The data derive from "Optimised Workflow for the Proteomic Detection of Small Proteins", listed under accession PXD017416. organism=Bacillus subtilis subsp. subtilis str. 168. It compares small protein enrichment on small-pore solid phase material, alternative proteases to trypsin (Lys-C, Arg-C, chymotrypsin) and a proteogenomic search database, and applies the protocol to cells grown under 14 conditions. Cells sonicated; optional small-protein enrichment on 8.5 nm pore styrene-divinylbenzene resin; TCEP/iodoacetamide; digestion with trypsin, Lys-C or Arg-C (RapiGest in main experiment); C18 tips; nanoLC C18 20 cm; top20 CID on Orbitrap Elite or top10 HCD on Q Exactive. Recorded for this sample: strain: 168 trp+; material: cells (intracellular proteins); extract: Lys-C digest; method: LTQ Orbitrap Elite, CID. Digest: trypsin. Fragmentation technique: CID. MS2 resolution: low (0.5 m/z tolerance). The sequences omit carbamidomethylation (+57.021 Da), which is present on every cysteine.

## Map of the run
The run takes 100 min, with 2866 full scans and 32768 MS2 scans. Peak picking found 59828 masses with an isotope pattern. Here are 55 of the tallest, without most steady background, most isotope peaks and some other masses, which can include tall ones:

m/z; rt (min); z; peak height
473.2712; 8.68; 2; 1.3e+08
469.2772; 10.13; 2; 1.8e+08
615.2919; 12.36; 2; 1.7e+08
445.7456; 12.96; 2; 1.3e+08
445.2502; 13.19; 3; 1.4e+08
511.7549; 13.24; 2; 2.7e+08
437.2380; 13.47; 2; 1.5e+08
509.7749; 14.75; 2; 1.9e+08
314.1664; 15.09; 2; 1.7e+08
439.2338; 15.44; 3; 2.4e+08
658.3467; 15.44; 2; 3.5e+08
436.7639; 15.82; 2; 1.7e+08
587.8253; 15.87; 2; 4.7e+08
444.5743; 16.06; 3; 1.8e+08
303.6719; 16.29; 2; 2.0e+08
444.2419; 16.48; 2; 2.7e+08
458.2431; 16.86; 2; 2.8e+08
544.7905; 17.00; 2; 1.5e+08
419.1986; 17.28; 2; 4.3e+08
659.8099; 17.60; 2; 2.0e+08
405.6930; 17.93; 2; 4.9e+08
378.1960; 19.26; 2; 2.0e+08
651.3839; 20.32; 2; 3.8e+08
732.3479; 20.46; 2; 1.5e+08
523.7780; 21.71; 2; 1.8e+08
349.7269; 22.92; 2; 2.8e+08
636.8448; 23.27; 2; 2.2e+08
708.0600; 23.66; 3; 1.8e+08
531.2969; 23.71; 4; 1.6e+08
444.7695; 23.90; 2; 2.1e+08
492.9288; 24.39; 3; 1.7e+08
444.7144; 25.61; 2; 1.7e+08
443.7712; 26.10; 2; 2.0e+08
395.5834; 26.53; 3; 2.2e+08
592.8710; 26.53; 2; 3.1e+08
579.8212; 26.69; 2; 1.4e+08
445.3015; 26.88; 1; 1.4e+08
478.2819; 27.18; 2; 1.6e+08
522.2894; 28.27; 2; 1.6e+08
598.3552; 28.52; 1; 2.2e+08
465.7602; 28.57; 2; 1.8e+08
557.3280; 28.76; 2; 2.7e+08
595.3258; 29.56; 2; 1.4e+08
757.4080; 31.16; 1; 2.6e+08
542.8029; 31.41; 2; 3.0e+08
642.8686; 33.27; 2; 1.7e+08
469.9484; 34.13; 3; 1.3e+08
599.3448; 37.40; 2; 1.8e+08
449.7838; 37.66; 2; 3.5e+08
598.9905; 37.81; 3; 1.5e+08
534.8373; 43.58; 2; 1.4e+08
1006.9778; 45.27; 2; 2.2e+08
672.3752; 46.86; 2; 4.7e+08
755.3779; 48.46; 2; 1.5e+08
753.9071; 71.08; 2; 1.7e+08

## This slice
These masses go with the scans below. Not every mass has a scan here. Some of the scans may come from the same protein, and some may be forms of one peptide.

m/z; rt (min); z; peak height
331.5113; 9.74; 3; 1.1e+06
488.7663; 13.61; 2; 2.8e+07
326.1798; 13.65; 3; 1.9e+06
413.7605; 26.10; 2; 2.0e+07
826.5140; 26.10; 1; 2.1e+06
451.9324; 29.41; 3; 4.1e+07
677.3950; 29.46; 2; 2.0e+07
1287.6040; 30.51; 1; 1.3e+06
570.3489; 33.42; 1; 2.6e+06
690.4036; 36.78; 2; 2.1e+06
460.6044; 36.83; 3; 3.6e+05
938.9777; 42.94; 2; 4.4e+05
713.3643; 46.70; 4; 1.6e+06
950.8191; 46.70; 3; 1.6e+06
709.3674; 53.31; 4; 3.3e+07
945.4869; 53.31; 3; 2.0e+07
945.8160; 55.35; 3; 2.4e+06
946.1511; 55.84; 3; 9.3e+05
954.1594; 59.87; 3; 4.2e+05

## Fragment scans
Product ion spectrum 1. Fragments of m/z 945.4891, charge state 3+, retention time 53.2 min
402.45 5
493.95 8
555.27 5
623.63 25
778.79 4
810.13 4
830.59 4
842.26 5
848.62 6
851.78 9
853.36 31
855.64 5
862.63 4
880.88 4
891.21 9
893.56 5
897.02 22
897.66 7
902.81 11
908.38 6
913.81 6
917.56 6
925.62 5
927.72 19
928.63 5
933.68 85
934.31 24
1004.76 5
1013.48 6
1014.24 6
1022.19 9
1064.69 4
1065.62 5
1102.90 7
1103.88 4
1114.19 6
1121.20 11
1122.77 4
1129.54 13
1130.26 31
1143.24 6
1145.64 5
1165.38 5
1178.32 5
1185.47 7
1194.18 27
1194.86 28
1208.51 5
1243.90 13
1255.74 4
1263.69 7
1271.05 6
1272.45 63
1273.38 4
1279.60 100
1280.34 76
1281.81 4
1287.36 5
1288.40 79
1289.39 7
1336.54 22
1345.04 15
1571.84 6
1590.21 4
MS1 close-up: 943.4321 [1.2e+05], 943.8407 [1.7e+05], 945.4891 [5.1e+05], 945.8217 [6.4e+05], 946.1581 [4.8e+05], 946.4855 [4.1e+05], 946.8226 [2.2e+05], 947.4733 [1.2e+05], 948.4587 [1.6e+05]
Possible identities:
1. QYGVESQEVLNQVDRLNRMISDLK	confident, 99%
Protein: Protein YukE (yukE, C0SP85)
Fragment annotation: 623.63 [y10 2+], 851.78 [y14 2+], 862.63 [y7], 897.02 [b23 3+ or y23-H2O 3+], 902.81 [y23 3+], 1022.19 [y17 2+], 1129.54 [y19 2+], 1194.18 [y20 2+], 1243.90 [y21 2+], 1272.45 [y22 2+], 1279.60 [b22-H2O 2+ or b22-NH3 2+], 1288.40 [b22 2+], 1345.04 [b23 2+ or y23-H2O 2+]

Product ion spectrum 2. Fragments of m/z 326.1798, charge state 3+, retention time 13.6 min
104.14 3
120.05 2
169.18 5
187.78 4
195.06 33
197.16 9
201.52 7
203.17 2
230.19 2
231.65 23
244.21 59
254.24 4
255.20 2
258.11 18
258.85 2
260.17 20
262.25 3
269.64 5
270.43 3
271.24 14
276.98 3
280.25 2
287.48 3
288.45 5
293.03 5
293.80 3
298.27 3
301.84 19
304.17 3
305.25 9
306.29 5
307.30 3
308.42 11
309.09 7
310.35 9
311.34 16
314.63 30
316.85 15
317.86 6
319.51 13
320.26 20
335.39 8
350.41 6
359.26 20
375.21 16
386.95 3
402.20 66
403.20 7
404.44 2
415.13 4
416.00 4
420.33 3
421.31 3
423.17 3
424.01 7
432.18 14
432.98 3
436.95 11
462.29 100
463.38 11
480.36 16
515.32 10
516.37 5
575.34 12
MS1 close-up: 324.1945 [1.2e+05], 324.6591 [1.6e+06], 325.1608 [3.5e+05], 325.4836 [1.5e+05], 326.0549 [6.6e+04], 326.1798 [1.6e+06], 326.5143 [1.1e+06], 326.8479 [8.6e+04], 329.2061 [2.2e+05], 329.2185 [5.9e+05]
Possible identities:
1. NRMISDLK	confident, 99%
Protein: Protein YukE (yukE, C0SP85)
Fragment annotation: 104.14 [imm M], 231.65 [y4 2+], 258.11 [b4 2+], 260.17 [y2], 271.24 [b2], 301.84 [b5 2+], 320.26 [precursor-H2O 3+], 359.26 [b6 2+], 375.21 [y3], 402.20 [b3], 403.20 [b3 iso1], 462.29 [y4], 463.38 [y4 iso1], 515.32 [b4], 516.37 [b4 iso1], 575.34 [y5]

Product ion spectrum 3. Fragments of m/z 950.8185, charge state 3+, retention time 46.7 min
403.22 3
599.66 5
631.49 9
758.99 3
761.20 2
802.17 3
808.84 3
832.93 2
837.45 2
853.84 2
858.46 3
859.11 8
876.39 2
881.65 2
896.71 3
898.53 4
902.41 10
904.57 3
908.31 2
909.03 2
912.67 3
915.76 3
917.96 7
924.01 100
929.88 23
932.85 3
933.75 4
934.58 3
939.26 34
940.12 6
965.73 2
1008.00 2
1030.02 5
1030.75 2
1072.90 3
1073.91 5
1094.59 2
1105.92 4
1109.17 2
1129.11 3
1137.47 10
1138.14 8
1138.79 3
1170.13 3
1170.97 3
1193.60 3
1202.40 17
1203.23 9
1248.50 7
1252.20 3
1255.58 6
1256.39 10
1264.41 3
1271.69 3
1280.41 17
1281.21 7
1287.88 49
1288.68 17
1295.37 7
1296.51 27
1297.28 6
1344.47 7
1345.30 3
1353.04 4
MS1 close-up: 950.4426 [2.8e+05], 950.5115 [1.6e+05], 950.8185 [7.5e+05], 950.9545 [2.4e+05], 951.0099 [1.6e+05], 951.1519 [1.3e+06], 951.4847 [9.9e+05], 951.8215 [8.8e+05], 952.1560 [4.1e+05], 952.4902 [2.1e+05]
Against scan 1, the neutral mass is about 15.99 Da heavier. Shifted by that mass, divided by the ion's charge: scan 1's b22 2+ to 1296.51, y10 2+ to 631.49, y17 2+ to 1030.02, y19 2+ to 1137.47, y20 2+ to 1202.40.
Possible identities:
1. QYGVESQEVLNQVDRLNRM[Oxidation]ISDLK	confident, 99%
Protein: Protein YukE (yukE, C0SP85)
Fragment annotation: 631.49 [y10 2+], 902.41 [b23 3+ or y23-H2O 3+], 929.88 [b16 2+], 965.73 [y16 2+], 1030.02 [y17 2+], 1137.47 [y19 2+], 1138.79 [b19 2+], 1202.40 [y20 2+], 1280.41 [y22 2+], 1296.51 [b22 2+]

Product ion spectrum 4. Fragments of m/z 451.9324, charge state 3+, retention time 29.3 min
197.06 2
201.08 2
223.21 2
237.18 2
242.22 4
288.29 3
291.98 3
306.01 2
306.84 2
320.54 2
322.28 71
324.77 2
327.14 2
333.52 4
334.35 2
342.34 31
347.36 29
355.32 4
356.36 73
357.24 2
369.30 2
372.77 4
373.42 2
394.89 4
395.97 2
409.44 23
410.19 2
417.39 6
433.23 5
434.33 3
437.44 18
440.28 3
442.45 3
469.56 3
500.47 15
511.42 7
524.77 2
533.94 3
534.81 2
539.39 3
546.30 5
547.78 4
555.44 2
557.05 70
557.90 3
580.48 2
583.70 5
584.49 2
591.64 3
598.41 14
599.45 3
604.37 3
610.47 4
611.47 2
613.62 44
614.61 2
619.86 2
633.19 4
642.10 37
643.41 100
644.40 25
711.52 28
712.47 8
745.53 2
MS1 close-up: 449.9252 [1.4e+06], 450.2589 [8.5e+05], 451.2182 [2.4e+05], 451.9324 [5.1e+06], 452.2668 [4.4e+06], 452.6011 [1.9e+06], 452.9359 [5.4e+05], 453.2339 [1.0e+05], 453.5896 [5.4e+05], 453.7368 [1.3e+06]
Possible identities:
1. AGLIRVTPEELR	confident, 99%
Protein: Protein YukE (yukE, C0SP85)
Fragment annotation: 242.22 [b3], 288.29 [y2], 322.28 [y5 2+], 347.36 [b7-H2O 2+], 355.32 [b4], 356.36 [b7 2+], 372.77 [y6 2+], 409.44 [y10 3+], 417.39 [y3], 500.47 [y8 2+], 511.42 [b5], 533.94 [b10 2+], 546.30 [y4], 557.05 [y9 2+], 610.47 [b6], 613.62 [y10 2+], 642.10 [y11 2+], 643.41 [y5], 644.40 [y5 iso1], 711.52 [b7], 712.47 [b7 iso1]

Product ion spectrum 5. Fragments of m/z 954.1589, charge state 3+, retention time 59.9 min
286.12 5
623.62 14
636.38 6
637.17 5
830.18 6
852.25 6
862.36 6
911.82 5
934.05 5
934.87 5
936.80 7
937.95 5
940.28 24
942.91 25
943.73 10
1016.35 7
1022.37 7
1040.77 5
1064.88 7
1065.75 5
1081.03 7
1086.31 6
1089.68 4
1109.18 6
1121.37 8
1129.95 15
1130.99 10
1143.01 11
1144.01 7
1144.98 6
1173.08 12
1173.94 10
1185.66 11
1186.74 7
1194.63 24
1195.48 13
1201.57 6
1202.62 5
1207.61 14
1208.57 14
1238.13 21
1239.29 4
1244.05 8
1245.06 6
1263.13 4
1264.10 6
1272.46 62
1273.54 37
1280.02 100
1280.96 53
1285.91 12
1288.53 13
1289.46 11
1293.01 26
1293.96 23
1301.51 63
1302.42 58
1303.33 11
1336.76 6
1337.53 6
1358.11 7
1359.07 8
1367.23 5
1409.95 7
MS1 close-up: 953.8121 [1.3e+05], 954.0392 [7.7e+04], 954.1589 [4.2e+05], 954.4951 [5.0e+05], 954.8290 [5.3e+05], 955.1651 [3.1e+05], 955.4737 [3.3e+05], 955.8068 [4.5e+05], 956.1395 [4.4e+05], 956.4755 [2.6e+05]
Against scan 1, the neutral mass is about 26.01 Da heavier. The peaks in common include that scan's y7, y10 2+, y17 2+, y19 2+ and y22 2+. Shifted by that mass, divided by the ion's charge: scan 1's b22 2+ to 1301.51.
Possible identities:
1. [Delta:H(2)C(2)]-QYGVESQEVLNQVDRLNRMISDLK	tentative, 60%
Protein: Protein YukE (yukE, C0SP85), if the peptide is right
Fragment annotation: 623.62 [y10 2+], 862.36 [y7], 934.05 [b16-H2O 2+], 942.91 [b16 2+], 1022.37 [y17 2+], 1086.31 [y18 2+], 1089.68 [y9], 1129.95 [y19 2+], 1272.46 [y22 2+], 1301.51 [b22 2+]

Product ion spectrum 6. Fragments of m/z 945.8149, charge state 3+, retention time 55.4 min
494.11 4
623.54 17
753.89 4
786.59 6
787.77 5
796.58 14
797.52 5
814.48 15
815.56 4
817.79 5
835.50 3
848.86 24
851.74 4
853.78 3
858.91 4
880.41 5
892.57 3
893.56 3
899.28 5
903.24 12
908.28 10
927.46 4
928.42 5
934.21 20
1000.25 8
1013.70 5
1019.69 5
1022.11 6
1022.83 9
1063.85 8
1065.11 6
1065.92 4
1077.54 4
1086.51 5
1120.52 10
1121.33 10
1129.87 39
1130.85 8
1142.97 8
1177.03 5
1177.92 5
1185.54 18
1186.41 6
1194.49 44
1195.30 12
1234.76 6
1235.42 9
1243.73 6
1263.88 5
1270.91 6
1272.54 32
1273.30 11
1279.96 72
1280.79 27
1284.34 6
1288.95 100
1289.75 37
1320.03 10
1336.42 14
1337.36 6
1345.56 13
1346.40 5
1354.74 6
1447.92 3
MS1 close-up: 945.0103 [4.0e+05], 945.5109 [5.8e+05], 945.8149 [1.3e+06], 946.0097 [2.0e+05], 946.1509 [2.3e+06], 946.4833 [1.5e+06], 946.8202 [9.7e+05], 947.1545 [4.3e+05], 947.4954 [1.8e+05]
Possible identities:
1. QYGVESQEVLNQ[Deamidated]VDRLNRMISDLK	doubtful, 25%
2. QYGVESQ[Deamidated]EVLNQVDRLNRMISDLK	doubtful, 25%
3. QYGVESQEVLN[Deamidated]QVDRLNRMISDLK	doubtful, 15%
4. QYGVESQEVLNQVDRLN[Deamidated]RMISDLK	doubtful, 15%
Protein: Protein YukE (yukE, C0SP85)
Fragment annotation, assuming the first: 623.54 [y10 2+], 848.86 [y22 3+], 903.24 [y23 3+ or b8-H2O], 908.28 [y15 2+], 1022.83 [y17 2+], 1086.51 [y18 2+], 1121.33 [y19-H2O 2+], 1129.87 [y19 2+], 1185.54 [y20-H2O 2+], 1194.49 [y20 2+], 1235.42 [y21-H2O 2+], 1272.54 [y22 2+], 1288.95 [b22 2+], 1336.42 [b23-H2O 2+], 1345.56 [b23 2+ or y23-H2O 2+]

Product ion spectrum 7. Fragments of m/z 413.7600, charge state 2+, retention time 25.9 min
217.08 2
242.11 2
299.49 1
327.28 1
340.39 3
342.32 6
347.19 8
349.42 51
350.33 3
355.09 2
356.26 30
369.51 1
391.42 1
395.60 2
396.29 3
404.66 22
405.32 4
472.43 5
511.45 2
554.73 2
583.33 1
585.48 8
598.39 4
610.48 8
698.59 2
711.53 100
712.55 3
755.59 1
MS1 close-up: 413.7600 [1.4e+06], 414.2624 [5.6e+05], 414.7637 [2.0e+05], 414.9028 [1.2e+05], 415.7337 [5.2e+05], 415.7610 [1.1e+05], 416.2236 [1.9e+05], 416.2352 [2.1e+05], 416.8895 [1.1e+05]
Relative to scan 4, the neutral mass is about 527.27 Da lighter. Shared peaks include that scan's b3, b5, b6, b7 and b7 2+.
Possible identities:
1. AGLIRVTP	confident, 99%
Protein: Protein YukE (yukE, C0SP85)
Fragment annotation: 217.08 [y2], 242.11 [b3], 356.26 [b7 2+], 404.66 [precursor-H2O 2+], 472.43 [y4], 511.45 [b5], 585.48 [y5], 610.48 [b6], 711.53 [b7], 712.55 [b7 iso1]

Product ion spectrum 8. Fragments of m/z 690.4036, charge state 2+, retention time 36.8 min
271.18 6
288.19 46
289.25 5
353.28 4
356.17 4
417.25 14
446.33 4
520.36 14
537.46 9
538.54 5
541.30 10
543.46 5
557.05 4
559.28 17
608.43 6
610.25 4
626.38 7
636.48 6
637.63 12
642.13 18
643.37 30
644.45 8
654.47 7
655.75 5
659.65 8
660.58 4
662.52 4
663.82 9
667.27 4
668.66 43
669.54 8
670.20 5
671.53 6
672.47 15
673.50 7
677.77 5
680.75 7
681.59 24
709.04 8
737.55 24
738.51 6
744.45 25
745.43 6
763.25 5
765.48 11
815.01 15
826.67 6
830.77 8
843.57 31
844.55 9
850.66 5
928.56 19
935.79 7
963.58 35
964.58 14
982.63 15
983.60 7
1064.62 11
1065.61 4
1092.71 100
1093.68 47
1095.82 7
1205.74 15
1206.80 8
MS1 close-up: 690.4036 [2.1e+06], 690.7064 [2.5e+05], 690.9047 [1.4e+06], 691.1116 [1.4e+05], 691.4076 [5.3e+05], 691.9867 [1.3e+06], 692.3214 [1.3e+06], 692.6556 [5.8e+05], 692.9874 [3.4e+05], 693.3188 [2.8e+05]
Compared with scan 4, this peptide measures about 26.02 Da heavier. Shared peaks include that scan's y2, y3, y5, y9 2+ and y11 2+. Shifted by that mass: scan 4's b5 to 537.46, b6 to 636.48, b7 to 737.55.
Possible identities:
1. [Delta:H(2)C(2)]-AGLIRVTPEELR	fairly confident, 85%
Protein: Protein YukE (yukE, C0SP85)
Fragment annotation: 271.18 [y2-NH3], 288.19 [y2], 353.28 [a4], 417.25 [y3], 520.36 [b5-NH3], 537.46 [b5], 557.05 [y9 2+], 608.43 [a6], 626.38 [y5-NH3], 636.48 [b6], 642.13 [y11 2+], 643.37 [y5], 644.45 [y5 iso1], 681.59 [precursor-H2O 2+], 737.55 [b7], 738.51 [b7 iso1], 744.45 [y6], 745.43 [y6 iso1], 843.57 [y7], 844.55 [y7 iso1], 963.58 [b9], 964.58 [b9 iso1], 982.63 [y8-NH3], 983.60 [y8-NH3 iso1], 1064.62 [a10], 1092.71 [b10], 1093.68 [b10 iso1], 1205.74 [b11], 1206.80 [b11 iso1]

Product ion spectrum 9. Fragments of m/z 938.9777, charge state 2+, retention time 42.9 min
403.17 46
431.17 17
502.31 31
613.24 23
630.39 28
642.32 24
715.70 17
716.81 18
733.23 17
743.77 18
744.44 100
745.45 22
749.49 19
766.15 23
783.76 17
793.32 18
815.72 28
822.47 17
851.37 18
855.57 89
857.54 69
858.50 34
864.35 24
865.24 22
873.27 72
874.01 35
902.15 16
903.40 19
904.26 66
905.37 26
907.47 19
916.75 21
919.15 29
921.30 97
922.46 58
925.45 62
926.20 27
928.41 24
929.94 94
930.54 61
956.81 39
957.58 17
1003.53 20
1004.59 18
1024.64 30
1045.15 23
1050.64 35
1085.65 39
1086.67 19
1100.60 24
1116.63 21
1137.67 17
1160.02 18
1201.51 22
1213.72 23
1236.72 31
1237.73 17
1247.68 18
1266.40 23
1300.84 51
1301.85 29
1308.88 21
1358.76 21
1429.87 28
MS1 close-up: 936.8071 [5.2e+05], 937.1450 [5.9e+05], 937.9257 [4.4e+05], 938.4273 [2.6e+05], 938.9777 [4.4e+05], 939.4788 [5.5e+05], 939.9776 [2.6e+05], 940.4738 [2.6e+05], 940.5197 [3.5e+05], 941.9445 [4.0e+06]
Possible identities:
1. QYGVESQEVLNQVDRL	confident, 99%
Protein: Protein YukE (yukE, C0SP85)
Fragment annotation: 403.17 [y3], 431.17 [b4-NH3], 502.31 [y4], 630.39 [y5], 715.70 [y12 2+], 744.44 [y6], 745.45 [y6 iso1], 857.54 [y7], 858.50 [y7 iso1], 903.40 [b8-H2O], 921.30 [b8], 922.46 [b8 iso1], 929.94 [precursor-H2O 2+], 956.81 [y8], 1003.53 [b9-NH3], 1085.65 [y9], 1086.67 [y9 iso1], 1116.63 [b10-NH3], 1213.72 [y10], 1247.68 [b11], 1300.84 [y11], 1301.85 [y11 iso1], 1358.76 [b12-NH3], 1429.87 [y12]

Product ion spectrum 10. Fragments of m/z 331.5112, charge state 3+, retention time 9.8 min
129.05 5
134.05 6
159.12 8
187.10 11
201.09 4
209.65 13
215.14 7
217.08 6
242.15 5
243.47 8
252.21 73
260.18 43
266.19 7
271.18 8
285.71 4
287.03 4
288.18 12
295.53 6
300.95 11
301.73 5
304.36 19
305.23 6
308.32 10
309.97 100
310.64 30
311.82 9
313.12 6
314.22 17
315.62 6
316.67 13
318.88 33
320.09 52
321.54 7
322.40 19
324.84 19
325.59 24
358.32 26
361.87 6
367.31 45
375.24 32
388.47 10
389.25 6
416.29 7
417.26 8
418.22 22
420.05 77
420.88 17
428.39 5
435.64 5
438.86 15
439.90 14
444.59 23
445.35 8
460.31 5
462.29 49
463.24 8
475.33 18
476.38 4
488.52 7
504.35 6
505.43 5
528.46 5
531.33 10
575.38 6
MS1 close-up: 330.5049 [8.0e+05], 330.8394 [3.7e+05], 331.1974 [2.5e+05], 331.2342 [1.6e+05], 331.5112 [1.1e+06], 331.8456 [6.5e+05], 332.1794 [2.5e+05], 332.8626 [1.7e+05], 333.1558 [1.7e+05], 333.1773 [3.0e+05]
Against scan 2, the neutral mass is about 15.99 Da heavier. The peaks in common include that scan's b2, y2, y3, y4 and y5. Shifted by that mass, divided by the ion's charge: scan 2's b3 to 418.22, b4 to 531.33, b5 2+ to 309.97, b6 2+ to 367.31.
Possible identities:
1. NRM[Oxidation]ISDLK	confident, 99%
Protein: Protein YukE (yukE, C0SP85)
Fragment annotation: 209.65 [b3 2+], 260.18 [y2], 271.18 [b2], 288.18 [y5 2+], 309.97 [b5 2+], 325.59 [precursor-H2O 3+], 358.32 [b6-H2O 2+ or y3-NH3], 367.31 [b6 2+], 375.24 [y3], 418.22 [b3], 462.29 [y4], 463.24 [y4 iso1], 531.33 [b4], 575.38 [y5]

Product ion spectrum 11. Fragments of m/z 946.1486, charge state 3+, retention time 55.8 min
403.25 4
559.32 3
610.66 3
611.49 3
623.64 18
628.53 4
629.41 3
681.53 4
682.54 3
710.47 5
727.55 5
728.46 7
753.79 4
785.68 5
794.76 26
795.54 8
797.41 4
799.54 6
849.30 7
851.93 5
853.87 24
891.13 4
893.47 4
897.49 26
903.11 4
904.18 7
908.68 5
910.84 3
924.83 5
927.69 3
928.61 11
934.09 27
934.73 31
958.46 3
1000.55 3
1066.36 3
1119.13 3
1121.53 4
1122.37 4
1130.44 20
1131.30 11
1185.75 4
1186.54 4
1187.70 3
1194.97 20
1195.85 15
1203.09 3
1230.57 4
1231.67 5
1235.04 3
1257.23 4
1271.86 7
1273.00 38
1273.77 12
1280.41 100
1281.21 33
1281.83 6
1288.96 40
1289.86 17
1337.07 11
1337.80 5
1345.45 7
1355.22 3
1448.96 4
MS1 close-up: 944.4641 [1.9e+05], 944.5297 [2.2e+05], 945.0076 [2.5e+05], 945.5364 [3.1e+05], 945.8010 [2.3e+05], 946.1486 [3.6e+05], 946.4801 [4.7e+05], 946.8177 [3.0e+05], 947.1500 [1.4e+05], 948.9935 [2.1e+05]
Possible identities:
1. QYGVESQEVLNQVDRLN[Deamidated]RMISDLK with an M+1 precursor	tentative, 50%
2. QYGVESQEVLN[Deamidated]QVDRLN[Deamidated]RMISDLK	doubtful, 10%
3. QYGVESQ[Deamidated]EVLNQVDRLN[Deamidated]RMISDLK	doubtful, 10%
4. QYGVESQEVLNQ[Deamidated]VDRLN[Deamidated]RMISDLK	doubtful, 5%
Protein: Protein YukE (yukE, C0SP85), if the peptide is right
Fragment annotation, assuming the first: 559.32 [b5-H2O], 794.76 [y13 2+], 851.93 [y14 2+], 897.49 [b23 3+ or y23-H2O 3+], 908.68 [y15 2+], 1130.44 [y19 2+], 1194.97 [y20 2+], 1230.57 [b11-NH3], 1273.00 [y22 2+], 1288.96 [b22 2+]

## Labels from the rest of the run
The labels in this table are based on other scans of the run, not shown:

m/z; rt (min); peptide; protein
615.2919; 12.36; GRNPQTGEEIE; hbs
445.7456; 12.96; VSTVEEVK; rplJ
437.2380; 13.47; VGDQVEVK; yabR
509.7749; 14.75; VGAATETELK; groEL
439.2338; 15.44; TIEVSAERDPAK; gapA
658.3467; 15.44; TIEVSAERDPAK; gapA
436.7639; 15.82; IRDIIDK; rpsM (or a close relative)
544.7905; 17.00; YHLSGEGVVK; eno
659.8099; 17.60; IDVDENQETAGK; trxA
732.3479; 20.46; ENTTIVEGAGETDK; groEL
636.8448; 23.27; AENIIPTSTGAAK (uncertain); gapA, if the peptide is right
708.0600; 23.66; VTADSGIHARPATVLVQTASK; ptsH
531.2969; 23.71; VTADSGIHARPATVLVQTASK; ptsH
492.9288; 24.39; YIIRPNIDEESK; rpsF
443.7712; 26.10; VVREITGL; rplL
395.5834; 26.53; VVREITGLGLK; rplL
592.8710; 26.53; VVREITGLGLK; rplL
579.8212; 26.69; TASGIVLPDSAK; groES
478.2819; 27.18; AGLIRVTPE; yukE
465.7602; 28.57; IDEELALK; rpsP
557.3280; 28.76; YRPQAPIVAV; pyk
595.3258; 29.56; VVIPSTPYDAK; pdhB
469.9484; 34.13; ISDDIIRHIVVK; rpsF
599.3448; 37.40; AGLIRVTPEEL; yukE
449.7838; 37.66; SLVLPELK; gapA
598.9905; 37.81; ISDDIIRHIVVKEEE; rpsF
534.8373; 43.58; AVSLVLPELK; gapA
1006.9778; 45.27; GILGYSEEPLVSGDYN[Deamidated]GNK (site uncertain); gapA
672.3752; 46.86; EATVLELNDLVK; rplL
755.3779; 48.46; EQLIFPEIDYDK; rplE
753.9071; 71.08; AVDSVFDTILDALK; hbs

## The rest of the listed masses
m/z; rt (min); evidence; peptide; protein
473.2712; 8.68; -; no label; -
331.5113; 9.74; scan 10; NRM[Oxidation]ISDLK; yukE
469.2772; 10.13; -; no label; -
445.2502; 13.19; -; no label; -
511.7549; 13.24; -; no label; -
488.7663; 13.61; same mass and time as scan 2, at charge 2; NRMISDLK; yukE
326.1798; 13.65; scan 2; NRMISDLK; yukE
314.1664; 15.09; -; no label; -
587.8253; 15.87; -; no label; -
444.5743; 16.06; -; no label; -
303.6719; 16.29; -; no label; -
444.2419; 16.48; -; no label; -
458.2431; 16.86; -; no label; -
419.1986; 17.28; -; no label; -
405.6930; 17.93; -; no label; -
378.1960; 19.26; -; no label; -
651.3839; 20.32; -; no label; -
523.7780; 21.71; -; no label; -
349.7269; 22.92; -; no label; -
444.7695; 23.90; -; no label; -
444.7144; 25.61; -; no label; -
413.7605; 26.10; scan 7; AGLIRVTP; yukE
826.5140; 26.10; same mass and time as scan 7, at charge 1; AGLIRVTP; yukE
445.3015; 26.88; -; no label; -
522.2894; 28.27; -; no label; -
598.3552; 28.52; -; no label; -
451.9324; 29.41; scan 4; AGLIRVTPEELR; yukE
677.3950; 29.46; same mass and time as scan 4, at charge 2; AGLIRVTPEELR; yukE
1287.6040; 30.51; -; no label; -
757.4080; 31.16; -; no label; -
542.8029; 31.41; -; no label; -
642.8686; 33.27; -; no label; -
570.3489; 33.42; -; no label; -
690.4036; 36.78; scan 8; [Delta:H(2)C(2)]-AGLIRVTPEELR; yukE
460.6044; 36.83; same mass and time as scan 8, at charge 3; [Delta:H(2)C(2)]-AGLIRVTPEELR; yukE
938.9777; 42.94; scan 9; QYGVESQEVLNQVDRL; yukE
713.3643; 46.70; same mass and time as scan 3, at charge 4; QYGVESQEVLNQVDRLNRM[Oxidation]ISDLK; yukE
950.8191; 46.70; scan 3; QYGVESQEVLNQVDRLNRM[Oxidation]ISDLK; yukE
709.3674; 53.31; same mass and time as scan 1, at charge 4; QYGVESQEVLNQVDRLNRMISDLK; yukE
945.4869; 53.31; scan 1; QYGVESQEVLNQVDRLNRMISDLK; yukE
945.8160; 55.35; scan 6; QYGVESQEVLNQ[Deamidated]VDRLNRMISDLK (site uncertain); yukE
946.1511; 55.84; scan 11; QYGVESQEVLNQVDRLN[Deamidated]RMISDLK with an M+1 precursor (only a guess); yukE, if the peptide is right
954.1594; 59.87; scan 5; [Delta:H(2)C(2)]-QYGVESQEVLNQVDRLNRMISDLK (uncertain); yukE, if the peptide is right

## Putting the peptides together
- Scans 1, 2, 3, 4, 6, 7, 8, 9 and 10: 5 peptides of Protein YukE (yukE, C0SP85). These scans cover residues 2-13 and 18-41 of its 97 residues. Scans 5 and 11 may belong here too.